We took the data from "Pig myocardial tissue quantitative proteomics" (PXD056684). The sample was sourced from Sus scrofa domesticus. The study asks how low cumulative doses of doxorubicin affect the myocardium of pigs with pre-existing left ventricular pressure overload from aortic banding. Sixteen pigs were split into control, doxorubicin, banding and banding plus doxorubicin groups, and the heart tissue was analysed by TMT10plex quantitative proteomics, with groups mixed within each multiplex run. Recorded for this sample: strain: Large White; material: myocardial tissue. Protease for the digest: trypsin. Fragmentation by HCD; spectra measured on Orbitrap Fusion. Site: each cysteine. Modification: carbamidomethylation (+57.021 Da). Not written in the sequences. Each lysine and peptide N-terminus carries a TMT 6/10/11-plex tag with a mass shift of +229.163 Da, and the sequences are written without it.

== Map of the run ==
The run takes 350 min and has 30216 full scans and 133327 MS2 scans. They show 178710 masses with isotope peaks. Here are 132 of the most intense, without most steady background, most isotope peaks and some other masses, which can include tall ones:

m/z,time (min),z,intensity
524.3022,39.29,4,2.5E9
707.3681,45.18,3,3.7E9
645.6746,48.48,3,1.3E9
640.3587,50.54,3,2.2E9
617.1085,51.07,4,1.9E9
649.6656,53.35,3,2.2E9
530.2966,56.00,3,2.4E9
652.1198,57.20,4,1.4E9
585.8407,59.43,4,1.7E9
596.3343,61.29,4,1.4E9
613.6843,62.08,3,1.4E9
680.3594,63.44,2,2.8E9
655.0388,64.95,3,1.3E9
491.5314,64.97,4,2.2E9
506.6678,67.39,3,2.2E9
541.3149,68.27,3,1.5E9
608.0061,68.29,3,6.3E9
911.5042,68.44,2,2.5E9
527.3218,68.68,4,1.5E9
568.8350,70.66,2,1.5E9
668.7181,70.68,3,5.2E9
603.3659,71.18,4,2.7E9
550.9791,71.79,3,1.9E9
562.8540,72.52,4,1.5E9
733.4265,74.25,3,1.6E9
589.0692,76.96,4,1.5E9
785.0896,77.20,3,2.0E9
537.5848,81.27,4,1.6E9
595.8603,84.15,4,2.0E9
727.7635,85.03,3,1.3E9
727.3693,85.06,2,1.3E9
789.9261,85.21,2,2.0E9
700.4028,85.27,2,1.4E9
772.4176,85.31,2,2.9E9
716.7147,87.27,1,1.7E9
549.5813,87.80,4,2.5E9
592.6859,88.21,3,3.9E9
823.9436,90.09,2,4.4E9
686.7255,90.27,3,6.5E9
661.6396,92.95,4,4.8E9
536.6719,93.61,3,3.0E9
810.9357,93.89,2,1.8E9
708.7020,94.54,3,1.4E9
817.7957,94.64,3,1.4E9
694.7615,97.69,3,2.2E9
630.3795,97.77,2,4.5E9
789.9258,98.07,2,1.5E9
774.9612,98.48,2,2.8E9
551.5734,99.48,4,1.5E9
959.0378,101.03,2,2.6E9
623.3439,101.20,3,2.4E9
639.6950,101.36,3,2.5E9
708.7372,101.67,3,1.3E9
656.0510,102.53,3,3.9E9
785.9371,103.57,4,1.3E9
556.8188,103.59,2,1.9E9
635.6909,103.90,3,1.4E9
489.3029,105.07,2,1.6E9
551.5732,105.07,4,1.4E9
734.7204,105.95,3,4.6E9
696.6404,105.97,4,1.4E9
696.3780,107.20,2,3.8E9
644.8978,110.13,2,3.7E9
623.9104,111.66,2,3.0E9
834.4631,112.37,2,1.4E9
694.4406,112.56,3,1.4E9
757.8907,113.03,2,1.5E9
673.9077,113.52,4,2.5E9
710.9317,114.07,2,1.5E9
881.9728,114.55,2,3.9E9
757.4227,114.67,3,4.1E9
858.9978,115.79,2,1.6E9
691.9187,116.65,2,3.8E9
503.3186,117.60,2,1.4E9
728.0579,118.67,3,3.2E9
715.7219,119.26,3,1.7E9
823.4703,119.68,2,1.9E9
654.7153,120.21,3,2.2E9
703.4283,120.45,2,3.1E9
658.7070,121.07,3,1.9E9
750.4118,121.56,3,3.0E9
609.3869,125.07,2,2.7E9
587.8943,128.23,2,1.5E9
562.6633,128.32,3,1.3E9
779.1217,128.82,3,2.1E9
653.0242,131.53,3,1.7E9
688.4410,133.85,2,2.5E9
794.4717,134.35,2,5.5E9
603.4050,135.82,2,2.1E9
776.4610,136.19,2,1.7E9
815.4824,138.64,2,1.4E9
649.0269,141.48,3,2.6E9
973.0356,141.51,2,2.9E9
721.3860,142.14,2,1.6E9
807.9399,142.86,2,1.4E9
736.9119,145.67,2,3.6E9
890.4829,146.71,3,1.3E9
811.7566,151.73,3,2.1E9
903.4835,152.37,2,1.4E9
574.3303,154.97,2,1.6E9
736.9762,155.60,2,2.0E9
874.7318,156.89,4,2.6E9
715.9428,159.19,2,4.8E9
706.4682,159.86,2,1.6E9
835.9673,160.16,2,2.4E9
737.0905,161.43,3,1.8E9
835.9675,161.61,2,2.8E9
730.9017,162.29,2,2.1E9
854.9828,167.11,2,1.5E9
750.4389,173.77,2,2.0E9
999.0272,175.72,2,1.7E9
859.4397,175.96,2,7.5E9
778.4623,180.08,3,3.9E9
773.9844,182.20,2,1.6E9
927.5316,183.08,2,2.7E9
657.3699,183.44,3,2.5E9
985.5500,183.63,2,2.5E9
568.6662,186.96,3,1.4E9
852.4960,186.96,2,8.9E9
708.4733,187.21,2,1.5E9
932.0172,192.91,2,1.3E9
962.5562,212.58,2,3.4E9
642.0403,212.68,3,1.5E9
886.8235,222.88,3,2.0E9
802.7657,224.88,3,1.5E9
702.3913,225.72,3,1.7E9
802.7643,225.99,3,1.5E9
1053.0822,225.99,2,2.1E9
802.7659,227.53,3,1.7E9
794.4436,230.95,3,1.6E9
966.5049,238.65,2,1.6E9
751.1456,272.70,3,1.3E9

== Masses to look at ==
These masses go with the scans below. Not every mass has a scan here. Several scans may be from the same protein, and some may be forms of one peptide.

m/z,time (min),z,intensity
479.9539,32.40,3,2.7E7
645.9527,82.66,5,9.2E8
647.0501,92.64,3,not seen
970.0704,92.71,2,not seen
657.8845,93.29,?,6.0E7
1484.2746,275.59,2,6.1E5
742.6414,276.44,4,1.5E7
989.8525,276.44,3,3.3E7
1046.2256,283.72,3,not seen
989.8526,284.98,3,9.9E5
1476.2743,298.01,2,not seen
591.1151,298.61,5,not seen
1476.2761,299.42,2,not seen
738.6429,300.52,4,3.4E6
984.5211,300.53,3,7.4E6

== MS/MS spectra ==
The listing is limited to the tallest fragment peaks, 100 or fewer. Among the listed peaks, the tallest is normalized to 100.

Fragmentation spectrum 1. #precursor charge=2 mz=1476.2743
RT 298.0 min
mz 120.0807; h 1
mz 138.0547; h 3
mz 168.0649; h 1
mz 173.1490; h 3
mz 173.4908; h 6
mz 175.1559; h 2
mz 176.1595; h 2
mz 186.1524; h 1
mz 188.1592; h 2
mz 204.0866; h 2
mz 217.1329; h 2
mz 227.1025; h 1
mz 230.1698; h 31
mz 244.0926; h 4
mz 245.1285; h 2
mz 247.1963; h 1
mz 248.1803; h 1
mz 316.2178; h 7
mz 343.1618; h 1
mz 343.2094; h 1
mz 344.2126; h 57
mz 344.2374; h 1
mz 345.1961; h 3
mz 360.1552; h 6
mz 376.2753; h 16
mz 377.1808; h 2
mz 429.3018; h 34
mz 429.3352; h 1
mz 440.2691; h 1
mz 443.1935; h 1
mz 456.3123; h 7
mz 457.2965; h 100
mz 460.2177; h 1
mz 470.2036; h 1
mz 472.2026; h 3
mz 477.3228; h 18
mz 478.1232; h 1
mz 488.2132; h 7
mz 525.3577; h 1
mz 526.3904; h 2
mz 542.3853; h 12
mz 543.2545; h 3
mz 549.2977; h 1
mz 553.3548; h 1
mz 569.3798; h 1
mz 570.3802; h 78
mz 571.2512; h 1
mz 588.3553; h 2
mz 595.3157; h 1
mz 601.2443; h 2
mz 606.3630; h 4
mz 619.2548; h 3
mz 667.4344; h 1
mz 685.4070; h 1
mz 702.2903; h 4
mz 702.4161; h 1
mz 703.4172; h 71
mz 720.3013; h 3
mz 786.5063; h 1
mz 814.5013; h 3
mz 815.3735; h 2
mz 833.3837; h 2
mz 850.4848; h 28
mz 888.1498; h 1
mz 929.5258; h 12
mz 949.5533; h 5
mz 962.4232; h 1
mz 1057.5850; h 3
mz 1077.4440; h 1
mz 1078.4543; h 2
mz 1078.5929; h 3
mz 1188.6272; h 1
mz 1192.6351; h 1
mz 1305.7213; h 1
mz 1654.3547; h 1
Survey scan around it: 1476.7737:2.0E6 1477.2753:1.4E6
Match: NIIPFDQMTIEDLNEVFPETK, probability 99%
Annotation:
mz,ion
120.0807,Imm-F
217.1329,internal PF-CO
227.1025,internal PE
230.1698,tag ion
244.0926,internal DQ
245.1285,internal PF
316.2178,a1
343.1618,internal DLN
344.2126,b1
360.1552,internal PFD
376.2753,y1
429.3018,a2
440.2691,b2-NH3
457.2965,b2
472.2026,internal EDLN
477.3228,y2
488.2132,internal PFDQ
542.3853,a3
553.3548,b3-NH3
570.3802,b3
588.3553,y3-H2O
606.3630,y3
619.2548,internal PFDQM
667.4344,b4
685.4070,y4-H2O
703.4172,y4
720.3013,internal PFDQMT
786.5063,a5
814.5013,b5
850.4848,y5
929.5258,b6
949.5533,y6
1057.5850,b7
1078.5929,y7
1188.6272,b8
1192.6351,y8
1305.7213,y9

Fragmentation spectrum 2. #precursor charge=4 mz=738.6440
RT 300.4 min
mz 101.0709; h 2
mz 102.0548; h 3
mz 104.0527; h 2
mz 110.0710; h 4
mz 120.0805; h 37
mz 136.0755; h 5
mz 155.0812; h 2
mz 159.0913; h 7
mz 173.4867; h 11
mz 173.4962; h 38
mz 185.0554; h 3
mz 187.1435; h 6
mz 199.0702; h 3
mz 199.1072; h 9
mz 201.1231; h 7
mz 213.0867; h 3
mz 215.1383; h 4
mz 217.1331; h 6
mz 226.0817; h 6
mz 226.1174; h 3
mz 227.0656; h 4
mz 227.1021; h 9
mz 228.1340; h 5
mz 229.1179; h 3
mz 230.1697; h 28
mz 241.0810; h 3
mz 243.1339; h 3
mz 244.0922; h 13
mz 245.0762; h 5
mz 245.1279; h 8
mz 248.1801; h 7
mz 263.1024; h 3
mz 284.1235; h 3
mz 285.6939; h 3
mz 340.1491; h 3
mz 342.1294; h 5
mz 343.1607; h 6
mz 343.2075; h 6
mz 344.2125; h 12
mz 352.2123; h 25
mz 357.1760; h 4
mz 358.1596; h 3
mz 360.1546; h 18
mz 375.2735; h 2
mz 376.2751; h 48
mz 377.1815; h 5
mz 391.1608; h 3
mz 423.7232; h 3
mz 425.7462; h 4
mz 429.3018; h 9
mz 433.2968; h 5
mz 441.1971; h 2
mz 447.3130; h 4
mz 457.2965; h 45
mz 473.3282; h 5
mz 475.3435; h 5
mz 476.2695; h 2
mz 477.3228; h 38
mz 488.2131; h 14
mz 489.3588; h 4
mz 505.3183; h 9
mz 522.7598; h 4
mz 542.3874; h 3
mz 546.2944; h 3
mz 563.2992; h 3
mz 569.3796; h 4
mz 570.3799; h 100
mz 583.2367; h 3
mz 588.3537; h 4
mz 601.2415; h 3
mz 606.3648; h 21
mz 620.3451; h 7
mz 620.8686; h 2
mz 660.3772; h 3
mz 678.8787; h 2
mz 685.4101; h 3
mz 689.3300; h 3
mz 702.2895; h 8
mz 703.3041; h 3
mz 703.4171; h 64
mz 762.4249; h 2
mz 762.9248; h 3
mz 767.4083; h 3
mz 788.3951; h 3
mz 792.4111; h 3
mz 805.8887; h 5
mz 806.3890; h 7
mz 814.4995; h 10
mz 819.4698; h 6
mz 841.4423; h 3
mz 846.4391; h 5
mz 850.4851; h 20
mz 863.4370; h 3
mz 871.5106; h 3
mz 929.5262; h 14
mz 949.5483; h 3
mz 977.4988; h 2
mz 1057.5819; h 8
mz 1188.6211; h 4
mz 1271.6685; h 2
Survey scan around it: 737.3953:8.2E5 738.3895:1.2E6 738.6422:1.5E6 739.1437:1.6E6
Same neutral mass as scan 1, at another charge, but 2 min later. Shared peaks include that scan's b7, b8, y1, y2, y3, y4, y5 and y6.
Match: NIIPFDQMTIEDLNEVFPETK, probability 99%
Annotation:
mz,ion
101.0709,Imm-Q
102.0548,Imm-E
104.0527,Imm-M
120.0805,Imm-F
187.1435,internal TI-CO
199.1072,internal PE-CO
201.1231,internal DL-CO
215.1383,internal TI
217.1331,internal PF-CO
227.0656,internal ED-H2O
227.1021,internal PE
228.1340,internal LN
229.1179,internal DL
230.1697,tag ion
243.1339,internal IE
244.0922,internal DQ
245.0762,internal ED
245.1279,internal PF
263.1024,internal FD
340.1491,internal IED-H2O
343.1607,internal DLN
343.2075,y4-H2O 2+
344.2125,b1
352.2123,y4 2+
357.1760,internal LNE
358.1596,internal IED
360.1546,internal PFD
376.2751,y1
391.1608,internal FDQ
425.7462,y5 2+
429.3018,a2
457.2965,b2
477.3228,y2
488.2131,internal PFDQ
542.3874,a3
570.3799,b3
588.3537,y3-H2O
606.3648,y3
685.4101,y4-H2O
703.4171,y4
814.4995,b5
850.4851,y5
929.5262,b6
949.5483,y6
1057.5819,b7
1188.6211,b8
1271.6685,b9-H2O

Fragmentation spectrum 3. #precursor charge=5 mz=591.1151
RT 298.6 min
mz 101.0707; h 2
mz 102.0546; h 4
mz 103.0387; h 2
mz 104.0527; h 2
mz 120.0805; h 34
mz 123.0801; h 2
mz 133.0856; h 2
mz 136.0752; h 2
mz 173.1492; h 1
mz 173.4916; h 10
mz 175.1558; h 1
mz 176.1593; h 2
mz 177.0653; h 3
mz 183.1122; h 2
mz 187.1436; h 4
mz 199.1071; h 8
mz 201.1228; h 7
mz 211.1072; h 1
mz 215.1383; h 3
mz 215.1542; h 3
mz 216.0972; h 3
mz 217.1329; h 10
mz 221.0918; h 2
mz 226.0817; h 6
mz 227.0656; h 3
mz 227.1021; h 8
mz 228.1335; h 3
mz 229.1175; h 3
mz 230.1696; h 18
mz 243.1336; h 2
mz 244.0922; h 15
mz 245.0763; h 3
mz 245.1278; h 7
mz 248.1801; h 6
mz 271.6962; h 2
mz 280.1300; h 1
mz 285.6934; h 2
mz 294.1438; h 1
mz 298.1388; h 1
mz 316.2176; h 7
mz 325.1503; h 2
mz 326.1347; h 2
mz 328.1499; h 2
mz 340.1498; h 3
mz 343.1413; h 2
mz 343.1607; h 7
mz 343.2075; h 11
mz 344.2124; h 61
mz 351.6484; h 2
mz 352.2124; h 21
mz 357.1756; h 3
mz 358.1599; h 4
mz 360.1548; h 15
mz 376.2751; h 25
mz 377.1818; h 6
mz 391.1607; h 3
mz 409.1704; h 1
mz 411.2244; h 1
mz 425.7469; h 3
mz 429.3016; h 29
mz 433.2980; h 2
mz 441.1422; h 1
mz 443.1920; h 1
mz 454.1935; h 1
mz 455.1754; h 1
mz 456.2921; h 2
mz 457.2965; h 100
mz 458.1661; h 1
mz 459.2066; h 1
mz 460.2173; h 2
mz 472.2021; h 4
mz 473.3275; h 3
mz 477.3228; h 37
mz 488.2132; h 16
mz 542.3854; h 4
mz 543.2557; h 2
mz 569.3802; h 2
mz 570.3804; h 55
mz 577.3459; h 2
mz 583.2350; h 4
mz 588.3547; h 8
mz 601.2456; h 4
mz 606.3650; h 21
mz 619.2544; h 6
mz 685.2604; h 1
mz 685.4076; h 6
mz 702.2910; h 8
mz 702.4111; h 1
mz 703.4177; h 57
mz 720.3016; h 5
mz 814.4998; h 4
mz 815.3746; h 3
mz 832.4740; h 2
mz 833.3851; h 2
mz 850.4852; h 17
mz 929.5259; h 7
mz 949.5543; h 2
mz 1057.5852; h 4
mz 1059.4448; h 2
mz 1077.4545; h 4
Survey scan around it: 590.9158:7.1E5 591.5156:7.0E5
The same neutral mass as scan 1, in a different charge state. The peaks in common include scan 1's b6, b7, y1, y2, y3, y4, y5 and y6.
Match: NIIPFDQMTIEDLNEVFPETK, probability 99%
Annotation:
mz,ion
101.0707,Imm-Q
102.0546,Imm-E
104.0527,Imm-M
120.0805,Imm-F
187.1436,internal TI-CO
199.1071,internal PE-CO
201.1228,internal DL-CO
215.1383,internal TI
216.0972,internal DQ-CO
217.1329,internal PF-CO
227.0656,internal ED-H2O
227.1021,internal PE
228.1335,internal LN
229.1175,internal DL
230.1696,tag ion
243.1336,internal IE
244.0922,internal DQ
245.0763,internal ED
245.1278,internal PF
316.2176,a1
328.1499,internal PET
340.1498,internal IED-H2O
343.1607,internal DLN
343.2075,y4-H2O 2+
344.2124,b1
352.2124,y4 2+
357.1756,internal LNE
358.1599,internal IED
360.1548,internal PFD
376.2751,y1
391.1607,internal FDQ
425.7469,y5 2+
429.3016,a2
457.2965,b2
459.2066,internal TIED
472.2021,internal EDLN
477.3228,y2
488.2132,internal PFDQ
542.3854,a3
570.3804,b3
588.3547,y3-H2O
606.3650,y3
619.2544,internal PFDQM
685.4076,y4-H2O
703.4177,y4
720.3016,internal PFDQMT
814.4998,b5
832.4740,y5-H2O
850.4852,y5
929.5259,b6
949.5543,y6
1057.5852,b7

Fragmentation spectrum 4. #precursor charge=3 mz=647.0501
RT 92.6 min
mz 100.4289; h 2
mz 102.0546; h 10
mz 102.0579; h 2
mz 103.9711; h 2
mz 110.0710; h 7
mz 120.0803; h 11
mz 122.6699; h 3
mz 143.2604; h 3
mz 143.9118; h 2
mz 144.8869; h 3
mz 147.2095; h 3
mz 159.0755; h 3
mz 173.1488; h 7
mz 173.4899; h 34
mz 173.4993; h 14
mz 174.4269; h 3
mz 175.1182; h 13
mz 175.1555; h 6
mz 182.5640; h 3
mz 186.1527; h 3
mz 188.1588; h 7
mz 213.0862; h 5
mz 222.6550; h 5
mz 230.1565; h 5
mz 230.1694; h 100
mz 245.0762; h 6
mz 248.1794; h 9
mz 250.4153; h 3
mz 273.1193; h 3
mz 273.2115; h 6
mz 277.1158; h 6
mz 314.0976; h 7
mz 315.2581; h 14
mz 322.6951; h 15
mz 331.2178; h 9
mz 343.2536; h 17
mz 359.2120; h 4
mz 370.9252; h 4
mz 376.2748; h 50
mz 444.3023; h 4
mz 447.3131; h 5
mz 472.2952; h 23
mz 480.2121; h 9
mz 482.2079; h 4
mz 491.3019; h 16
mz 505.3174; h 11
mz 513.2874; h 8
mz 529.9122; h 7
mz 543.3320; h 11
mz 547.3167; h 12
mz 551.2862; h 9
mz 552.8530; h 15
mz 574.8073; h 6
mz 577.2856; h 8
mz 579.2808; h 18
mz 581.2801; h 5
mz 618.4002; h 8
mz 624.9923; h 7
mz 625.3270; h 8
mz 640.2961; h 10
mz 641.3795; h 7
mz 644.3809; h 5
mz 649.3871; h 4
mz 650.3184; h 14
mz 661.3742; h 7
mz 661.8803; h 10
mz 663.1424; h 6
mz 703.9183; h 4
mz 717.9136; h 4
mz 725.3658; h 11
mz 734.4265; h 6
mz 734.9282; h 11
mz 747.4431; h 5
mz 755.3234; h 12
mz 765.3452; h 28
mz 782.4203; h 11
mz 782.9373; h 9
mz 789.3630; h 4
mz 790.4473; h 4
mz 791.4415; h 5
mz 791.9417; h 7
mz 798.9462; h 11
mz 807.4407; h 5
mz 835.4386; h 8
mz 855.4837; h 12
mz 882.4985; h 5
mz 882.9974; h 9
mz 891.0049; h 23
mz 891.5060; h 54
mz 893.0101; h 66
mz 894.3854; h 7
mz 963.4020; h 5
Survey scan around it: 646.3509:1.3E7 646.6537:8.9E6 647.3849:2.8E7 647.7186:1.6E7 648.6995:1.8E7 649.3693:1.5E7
Match: IEAYEKELEK, probability 99%
Annotation:
mz,ion
102.0546,Imm-E
230.1694,tag ion
315.2581,a1
343.2536,b1
376.2748,y1
444.3023,a2
472.2952,b2
505.3174,y2
543.3320,b3
552.8530,y5 2+
618.4002,y3
641.3795,precursor-NH3 3+
661.3742,b7 2+
661.8803,b7 2+ M+1
717.9136,b8 2+
734.4265,y8 2+
747.4431,y4
798.9462,y9 2+
807.4407,a5
835.4386,b5

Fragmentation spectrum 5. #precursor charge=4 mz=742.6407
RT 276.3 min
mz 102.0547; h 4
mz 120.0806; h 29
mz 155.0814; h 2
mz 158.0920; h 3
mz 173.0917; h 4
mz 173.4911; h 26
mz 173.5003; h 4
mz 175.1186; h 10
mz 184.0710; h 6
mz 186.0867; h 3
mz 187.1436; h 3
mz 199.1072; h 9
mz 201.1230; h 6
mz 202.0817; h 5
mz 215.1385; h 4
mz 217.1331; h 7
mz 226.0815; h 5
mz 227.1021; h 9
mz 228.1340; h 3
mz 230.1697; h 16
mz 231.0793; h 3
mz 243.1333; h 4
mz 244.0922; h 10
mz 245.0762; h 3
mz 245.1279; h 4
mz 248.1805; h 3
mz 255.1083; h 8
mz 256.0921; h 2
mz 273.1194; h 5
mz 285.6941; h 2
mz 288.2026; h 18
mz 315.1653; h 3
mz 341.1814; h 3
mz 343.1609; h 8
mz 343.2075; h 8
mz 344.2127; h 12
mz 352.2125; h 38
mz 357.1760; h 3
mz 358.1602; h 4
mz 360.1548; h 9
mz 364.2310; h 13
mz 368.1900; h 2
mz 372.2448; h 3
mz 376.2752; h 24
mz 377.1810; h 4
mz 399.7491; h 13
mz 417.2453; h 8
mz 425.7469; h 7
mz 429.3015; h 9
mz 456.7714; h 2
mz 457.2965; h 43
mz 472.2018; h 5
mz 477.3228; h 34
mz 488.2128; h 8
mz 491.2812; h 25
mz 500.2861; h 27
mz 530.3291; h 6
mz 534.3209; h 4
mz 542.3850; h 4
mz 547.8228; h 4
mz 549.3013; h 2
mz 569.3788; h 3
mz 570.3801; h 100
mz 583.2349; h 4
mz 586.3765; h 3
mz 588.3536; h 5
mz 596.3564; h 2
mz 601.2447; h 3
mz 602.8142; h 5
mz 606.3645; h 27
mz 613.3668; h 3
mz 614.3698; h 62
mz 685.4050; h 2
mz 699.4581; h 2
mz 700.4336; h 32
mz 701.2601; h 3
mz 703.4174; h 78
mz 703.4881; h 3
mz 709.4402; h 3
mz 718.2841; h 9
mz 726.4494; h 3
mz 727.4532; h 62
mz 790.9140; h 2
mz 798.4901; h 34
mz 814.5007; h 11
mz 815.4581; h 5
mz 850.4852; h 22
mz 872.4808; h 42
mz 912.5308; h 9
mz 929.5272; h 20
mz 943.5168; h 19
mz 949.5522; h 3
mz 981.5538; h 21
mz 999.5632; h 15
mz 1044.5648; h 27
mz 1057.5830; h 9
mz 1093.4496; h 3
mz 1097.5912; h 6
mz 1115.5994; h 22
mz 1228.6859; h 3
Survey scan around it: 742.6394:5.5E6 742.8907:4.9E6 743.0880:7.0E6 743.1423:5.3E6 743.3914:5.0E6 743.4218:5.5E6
Compared with scan 2, this peptide measures about 15.99 Da heavier. Recurring here: scan 2's y1, y2, y3, y4, y4 2+, y5, y5 2+ and y6.
Match: NIIPFDQM(+15.99)TIEDLNEVFPETK, probability 99%
Annotation:
mz,ion
102.0547,Imm-E
120.0806,Imm-F
230.1697,tag ion
343.1609,internal DLN
343.2075,y4-H2O 2+
344.2127,b1
352.2125,y4 2+
357.1760,internal LNE
358.1602,internal IED
360.1548,internal PFD
376.2752,y1
425.7469,y5 2+
429.3015,a2
457.2965,b2
472.2018,internal EDLN
477.3228,y2
488.2128,internal PFDQ
542.3850,a3
570.3801,b3
588.3536,y3-H2O
606.3645,y3
685.4050,y4-H2O
703.4174,y4
814.5007,b5
850.4852,y5
929.5272,b6
949.5522,y6
1057.5830,b7

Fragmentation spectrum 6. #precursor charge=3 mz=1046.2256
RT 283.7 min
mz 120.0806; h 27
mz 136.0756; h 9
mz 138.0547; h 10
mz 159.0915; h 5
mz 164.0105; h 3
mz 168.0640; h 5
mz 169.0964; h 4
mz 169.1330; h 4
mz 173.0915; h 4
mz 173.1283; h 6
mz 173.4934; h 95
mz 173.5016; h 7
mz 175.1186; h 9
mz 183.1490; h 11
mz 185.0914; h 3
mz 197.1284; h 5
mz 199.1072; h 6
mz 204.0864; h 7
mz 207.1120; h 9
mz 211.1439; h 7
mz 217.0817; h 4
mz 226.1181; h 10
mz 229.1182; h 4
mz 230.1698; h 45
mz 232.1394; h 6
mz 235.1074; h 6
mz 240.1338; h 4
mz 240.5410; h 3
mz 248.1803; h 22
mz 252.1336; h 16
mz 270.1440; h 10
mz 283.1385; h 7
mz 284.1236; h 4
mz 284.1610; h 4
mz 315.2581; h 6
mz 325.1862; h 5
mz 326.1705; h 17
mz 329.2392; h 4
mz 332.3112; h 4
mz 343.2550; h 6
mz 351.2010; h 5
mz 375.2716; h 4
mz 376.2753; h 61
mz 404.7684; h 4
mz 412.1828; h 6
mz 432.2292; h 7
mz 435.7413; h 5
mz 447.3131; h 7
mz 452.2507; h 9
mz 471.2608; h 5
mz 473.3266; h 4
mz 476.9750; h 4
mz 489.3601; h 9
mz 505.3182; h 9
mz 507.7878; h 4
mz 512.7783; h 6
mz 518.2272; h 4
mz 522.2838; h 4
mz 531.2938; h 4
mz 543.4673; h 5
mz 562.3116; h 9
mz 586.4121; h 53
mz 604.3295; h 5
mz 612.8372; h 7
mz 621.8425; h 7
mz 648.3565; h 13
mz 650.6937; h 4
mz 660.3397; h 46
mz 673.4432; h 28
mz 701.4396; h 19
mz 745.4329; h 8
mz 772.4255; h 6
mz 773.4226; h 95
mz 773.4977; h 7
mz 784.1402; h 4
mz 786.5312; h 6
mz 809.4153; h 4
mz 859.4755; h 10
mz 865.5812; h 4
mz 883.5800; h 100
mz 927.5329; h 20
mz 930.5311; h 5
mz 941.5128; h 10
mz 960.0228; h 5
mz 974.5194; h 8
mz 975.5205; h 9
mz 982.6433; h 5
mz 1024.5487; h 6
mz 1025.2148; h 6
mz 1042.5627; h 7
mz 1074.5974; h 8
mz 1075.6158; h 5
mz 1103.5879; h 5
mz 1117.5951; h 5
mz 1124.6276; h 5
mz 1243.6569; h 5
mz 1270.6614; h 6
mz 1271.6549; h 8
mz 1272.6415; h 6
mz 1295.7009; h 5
Match: SDVEIPATVTAFSFEDDTVPLSPLK, probability 99%
Annotation:
mz,ion
120.0806,Imm-F
169.0964,internal PA
169.1330,internal VP-CO
173.0915,internal AT
183.1490,internal IP-CO
185.0914,internal SP
197.1284,internal VP
207.1120,internal FS-CO
211.1439,internal IP
217.0817,internal DT
229.1182,internal VE
230.1698,tag ion
235.1074,internal FS
252.1336,internal PAT-H2O
270.1440,internal PAT
376.2753,y1
432.2292,b2
489.3601,y2
531.2938,b3
586.4121,y3
660.3397,b4
673.4432,y4
745.4329,a5
773.4226,b5
786.5312,y5
883.5800,y6
941.5128,b7
982.6433,y7
1024.5487,b8-H2O
1042.5627,b8
1295.7009,b11-H2O

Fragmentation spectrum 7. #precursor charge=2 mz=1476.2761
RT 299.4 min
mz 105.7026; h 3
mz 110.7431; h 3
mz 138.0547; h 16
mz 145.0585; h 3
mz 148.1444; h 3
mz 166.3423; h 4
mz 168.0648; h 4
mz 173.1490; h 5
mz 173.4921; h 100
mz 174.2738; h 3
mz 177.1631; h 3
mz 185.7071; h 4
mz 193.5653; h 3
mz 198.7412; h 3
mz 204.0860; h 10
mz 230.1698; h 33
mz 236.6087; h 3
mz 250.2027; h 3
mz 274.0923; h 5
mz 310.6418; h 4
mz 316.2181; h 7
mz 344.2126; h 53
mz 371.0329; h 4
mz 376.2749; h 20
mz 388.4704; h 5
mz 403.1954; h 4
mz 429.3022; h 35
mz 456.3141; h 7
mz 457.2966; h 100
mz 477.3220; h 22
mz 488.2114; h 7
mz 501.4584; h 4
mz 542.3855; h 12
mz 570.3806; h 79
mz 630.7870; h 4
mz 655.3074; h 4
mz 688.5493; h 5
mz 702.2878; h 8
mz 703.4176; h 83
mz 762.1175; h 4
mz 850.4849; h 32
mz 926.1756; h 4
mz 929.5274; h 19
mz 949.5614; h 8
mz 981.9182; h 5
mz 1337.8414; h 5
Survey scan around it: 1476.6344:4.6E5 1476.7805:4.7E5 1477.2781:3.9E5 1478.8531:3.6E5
The same neutral mass as scan 3, at another charge. The peaks in common include that scan's b2, b3, b6, y1, y2, y4, y5 and y6.
Match: NIIPFDQMTIEDLNEVFPETK, probability 90%
Annotation:
mz,ion
230.1698,tag ion
316.2181,a1
344.2126,b1
376.2749,y1
429.3022,a2
457.2966,b2
477.3220,y2
488.2114,internal PFDQ
542.3855,a3
570.3806,b3
703.4176,y4
850.4849,y5
929.5274,b6
949.5614,y6

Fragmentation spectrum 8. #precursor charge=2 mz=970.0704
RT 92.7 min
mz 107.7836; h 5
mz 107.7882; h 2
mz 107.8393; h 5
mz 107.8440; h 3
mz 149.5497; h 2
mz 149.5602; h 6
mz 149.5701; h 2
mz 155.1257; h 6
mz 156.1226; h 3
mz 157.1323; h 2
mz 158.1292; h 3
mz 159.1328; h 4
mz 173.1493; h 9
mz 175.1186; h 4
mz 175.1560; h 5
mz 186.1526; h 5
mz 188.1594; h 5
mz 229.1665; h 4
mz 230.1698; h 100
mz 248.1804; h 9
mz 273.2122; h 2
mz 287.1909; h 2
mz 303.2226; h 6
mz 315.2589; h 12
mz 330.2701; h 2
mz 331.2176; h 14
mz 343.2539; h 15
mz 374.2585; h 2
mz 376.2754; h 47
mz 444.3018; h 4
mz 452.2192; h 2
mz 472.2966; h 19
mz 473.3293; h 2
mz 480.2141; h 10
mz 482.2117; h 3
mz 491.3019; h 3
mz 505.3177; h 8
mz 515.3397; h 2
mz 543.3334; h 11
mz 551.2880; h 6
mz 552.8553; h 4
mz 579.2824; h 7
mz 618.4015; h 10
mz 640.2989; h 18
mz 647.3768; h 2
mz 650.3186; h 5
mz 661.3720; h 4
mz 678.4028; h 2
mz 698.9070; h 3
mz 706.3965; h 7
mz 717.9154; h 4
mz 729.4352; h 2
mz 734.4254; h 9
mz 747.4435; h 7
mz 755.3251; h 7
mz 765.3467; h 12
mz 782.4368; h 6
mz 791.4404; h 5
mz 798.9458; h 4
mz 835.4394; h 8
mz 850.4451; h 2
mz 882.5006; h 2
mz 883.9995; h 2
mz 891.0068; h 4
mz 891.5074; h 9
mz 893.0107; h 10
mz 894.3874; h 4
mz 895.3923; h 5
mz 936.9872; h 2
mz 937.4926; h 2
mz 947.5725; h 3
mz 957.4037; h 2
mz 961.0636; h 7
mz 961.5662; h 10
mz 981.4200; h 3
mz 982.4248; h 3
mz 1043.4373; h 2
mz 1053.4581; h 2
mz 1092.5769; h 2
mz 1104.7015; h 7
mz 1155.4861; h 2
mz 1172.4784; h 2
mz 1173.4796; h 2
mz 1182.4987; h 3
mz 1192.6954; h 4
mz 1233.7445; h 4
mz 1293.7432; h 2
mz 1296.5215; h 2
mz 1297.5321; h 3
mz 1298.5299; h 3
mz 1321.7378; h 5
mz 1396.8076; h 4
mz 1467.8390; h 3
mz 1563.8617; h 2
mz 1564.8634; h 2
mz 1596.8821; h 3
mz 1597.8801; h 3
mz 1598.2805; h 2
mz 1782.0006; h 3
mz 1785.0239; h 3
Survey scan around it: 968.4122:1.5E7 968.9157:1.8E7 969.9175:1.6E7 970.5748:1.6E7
The same neutral mass as scan 4, in a different charge state and at about the same time. Recurring here: that scan's b8 2+, y1, y2, y3, y4, y5 2+, y8 2+ and y9 2+.
Match: IEAYEKELEK, probability 99%
Annotation:
mz,ion
230.1698,tag ion
315.2589,a1
343.2539,b1
376.2754,y1
444.3018,a2
472.2966,b2
505.3177,y2
515.3397,a3
543.3334,b3
552.8553,y5 2+
618.4015,y3
661.3720,b7 2+
678.4028,a4
698.9070,y7 2+
706.3965,b4
717.9154,b8 2+
729.4352,y4-H2O
734.4254,y8 2+
747.4435,y4
782.4368,b9 2+
798.9458,y9 2+
835.4394,b5
961.0636,precursor-H2O 2+
961.5662,precursor-NH3 2+
1104.7015,y5
1192.6954,b6
1233.7445,y6
1293.7432,a7
1321.7378,b7
1396.8076,y7
1467.8390,y8
1563.8617,b9
1564.8634,b9 M+1
1596.8821,y9
1597.8801,y9 M+1

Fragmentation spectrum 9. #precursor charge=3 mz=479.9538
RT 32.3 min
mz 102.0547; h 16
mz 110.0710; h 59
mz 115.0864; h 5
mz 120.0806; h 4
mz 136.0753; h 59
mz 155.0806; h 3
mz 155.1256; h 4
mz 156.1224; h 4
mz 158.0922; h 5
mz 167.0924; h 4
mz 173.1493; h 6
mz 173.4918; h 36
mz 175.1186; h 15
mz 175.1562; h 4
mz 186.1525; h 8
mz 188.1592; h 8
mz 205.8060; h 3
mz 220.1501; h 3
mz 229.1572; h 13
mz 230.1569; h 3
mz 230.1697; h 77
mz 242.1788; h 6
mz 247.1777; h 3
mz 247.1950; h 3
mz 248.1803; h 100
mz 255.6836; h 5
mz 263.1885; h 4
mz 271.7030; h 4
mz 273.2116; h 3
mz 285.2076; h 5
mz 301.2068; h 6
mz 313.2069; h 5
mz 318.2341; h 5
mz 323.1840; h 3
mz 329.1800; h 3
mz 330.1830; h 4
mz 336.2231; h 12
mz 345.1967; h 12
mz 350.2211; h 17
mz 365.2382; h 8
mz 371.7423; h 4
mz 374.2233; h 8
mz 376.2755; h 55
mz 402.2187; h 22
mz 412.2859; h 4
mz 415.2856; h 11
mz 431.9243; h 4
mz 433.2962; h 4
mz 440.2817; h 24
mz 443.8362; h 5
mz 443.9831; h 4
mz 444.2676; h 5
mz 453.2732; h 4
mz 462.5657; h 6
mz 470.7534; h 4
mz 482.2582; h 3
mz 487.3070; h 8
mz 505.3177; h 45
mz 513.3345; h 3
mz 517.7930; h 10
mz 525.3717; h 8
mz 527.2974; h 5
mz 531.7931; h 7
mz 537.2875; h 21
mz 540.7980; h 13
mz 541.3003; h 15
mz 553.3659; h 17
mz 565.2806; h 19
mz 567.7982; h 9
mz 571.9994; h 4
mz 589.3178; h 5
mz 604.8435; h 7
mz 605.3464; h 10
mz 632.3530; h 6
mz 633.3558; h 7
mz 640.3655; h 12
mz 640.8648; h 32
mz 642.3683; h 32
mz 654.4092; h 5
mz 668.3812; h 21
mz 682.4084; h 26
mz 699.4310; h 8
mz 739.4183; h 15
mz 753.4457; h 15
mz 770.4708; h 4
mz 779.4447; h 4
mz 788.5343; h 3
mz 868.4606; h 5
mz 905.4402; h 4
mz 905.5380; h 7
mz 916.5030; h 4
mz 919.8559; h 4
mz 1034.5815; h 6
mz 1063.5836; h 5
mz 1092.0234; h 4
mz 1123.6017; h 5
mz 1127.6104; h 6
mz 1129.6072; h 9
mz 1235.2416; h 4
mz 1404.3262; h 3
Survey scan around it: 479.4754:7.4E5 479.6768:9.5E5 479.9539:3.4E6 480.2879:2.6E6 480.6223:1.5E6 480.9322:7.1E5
Match: ARIEAYEK, probability 99%
Annotation:
mz,ion
102.0547,Imm-E
136.0753,Imm-Y
220.1501,b2-H2O 2+
229.1572,b2 2+
230.1697,tag ion
273.2116,a1
301.2068,b1
350.2211,b4 2+
376.2755,y1
440.2817,b2-NH3
487.3070,y2-H2O
505.3177,y2
531.7931,b7 2+
553.3659,b3-NH3
668.3812,y3
682.4084,b4-NH3
699.4310,b4
739.4183,y4
753.4457,b5-NH3
770.4708,b5
868.4606,y5
916.5030,b6-NH3

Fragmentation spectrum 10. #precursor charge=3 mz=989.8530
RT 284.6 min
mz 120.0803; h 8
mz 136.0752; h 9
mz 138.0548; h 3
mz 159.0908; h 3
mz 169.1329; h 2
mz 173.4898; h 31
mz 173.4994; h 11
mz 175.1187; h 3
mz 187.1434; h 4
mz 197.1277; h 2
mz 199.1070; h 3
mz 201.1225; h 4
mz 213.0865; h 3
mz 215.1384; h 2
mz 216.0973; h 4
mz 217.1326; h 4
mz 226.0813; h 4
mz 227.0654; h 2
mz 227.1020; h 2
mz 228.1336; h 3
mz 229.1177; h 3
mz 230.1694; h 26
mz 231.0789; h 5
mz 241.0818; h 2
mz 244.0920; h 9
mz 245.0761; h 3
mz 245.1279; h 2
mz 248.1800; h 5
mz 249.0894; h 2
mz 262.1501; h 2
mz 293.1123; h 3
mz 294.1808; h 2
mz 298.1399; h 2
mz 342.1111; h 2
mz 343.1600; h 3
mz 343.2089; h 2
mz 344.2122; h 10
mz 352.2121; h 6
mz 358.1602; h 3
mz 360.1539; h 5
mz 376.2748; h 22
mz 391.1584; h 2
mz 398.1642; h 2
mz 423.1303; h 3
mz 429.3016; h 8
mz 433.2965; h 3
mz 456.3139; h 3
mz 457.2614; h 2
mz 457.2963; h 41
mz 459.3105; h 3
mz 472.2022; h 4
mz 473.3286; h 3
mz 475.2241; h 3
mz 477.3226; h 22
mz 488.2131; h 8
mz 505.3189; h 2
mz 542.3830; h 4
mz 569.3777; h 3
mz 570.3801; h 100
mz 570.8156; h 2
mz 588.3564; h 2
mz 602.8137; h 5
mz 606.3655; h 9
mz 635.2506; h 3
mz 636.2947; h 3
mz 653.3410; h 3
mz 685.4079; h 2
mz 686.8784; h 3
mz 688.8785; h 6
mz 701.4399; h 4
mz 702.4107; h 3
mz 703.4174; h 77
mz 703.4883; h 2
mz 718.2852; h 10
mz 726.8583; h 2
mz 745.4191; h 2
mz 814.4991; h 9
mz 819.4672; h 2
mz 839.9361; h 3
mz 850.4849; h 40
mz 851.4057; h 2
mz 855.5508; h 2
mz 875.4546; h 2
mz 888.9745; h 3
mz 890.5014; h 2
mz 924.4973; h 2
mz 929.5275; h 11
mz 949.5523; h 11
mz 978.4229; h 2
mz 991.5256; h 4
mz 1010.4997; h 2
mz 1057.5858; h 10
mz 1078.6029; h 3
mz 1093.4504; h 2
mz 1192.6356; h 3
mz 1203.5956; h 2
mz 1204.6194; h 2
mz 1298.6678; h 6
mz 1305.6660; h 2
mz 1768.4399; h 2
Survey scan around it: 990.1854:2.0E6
Same neutral mass as scan 5, in a different charge state, but 8 min later. Shared peaks include that scan's b7, y1, y2, y3, y4, y4 2+, y5 and y6.
Match: NIIPFDQM(+15.99)TIEDLNEVFPETK, probability 99%
Annotation:
mz,ion
120.0803,Imm-F
187.1434,internal TI-CO
197.1277,internal TI-H2O
199.1070,internal PE-CO
201.1225,internal DL-CO
215.1384,internal TI
216.0973,internal DQ-CO
217.1326,internal PF-CO
227.0654,internal ED-H2O
227.1020,internal PE
228.1336,internal LN
229.1177,internal DL
230.1694,tag ion
231.0789,internal M(+15.99)T-H2O
244.0920,internal DQ
245.0761,internal ED
245.1279,internal PF
249.0894,internal M(+15.99)T
343.1600,internal DLN
343.2089,y4-H2O 2+
344.2122,b1
352.2121,y4 2+
358.1602,internal IED
360.1539,internal PFD
376.2748,y1
391.1584,internal FDQ
429.3016,a2
457.2963,b2
459.3105,y2-H2O
472.2022,internal EDLN
477.3226,y2
488.2131,internal PFDQ
542.3830,a3
570.3801,b3
588.3564,y3-H2O
606.3655,y3
635.2506,internal PFDQM(+15.99)
685.4079,y4-H2O
703.4174,y4
814.4991,b5
850.4849,y5
929.5275,b6
949.5523,y6
1057.5858,b7
1078.6029,y7
1192.6356,y8
1204.6194,b8
1305.6660,b9

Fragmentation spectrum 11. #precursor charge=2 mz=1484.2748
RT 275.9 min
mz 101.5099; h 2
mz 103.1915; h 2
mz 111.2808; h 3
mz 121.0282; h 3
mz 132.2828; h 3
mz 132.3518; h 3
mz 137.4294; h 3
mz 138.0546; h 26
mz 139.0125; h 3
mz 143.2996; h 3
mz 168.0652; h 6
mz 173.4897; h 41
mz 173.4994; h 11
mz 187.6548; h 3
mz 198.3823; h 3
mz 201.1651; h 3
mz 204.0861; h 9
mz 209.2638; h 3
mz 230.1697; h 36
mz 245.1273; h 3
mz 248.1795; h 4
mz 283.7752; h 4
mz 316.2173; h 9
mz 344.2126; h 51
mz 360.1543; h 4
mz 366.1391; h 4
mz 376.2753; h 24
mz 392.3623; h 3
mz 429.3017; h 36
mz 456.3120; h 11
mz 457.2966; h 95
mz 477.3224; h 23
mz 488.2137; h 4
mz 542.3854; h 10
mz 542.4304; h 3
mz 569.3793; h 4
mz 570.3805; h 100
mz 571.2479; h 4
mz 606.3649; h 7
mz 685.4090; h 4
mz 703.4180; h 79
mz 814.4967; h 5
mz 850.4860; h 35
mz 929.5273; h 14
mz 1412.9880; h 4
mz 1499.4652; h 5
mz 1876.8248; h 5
The same neutral mass as scan 5, in a different charge state and at about the same time. Recurring here: that scan's b3, b5, b6, y1, y2, y3, y4 and y5.
Match: NIIPFDQM(+15.99)TIEDLNEVFPETK, probability 99%
Annotation:
mz,ion
230.1697,tag ion
245.1273,internal PF
316.2173,a1
344.2126,b1
360.1543,internal PFD
376.2753,y1
429.3017,a2
457.2966,b2
477.3224,y2
488.2137,internal PFDQ
542.3854,a3
570.3805,b3
606.3649,y3
685.4090,y4-H2O
703.4180,y4
814.4967,b5
850.4860,y5
929.5273,b6

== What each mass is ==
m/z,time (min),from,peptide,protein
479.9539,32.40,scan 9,ARIEAYEK,ATP5PD
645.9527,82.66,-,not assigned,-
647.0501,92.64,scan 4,IEAYEKELEK,ATP5PD
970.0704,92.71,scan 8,IEAYEKELEK,ATP5PD
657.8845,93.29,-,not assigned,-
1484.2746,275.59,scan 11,NIIPFDQM(+15.99)TIEDLNEVFPETK,ATP5PD
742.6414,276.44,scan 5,NIIPFDQM(+15.99)TIEDLNEVFPETK,ATP5PD
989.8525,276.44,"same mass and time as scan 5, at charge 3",NIIPFDQM(+15.99)TIEDLNEVFPETK,ATP5PD
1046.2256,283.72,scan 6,SDVEIPATVTAFSFEDDTVPLSPLK,ADD3
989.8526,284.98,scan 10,NIIPFDQM(+15.99)TIEDLNEVFPETK,ATP5PD
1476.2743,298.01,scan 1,NIIPFDQMTIEDLNEVFPETK,ATP5PD
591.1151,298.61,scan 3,NIIPFDQMTIEDLNEVFPETK,ATP5PD
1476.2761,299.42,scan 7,NIIPFDQMTIEDLNEVFPETK,ATP5PD
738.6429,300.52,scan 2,NIIPFDQMTIEDLNEVFPETK,ATP5PD
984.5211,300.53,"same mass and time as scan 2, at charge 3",NIIPFDQMTIEDLNEVFPETK,ATP5PD

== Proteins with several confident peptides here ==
- Scans 1, 2, 3, 4, 5, 7, 8, 9, 10 and 11: 3 peptides of ATP synthase peripheral stalk subunit d, mitochondrial (ATP5PD, A0A8D0MU98). These scans cover residues 120-131 and 134-154 of its 171 residues.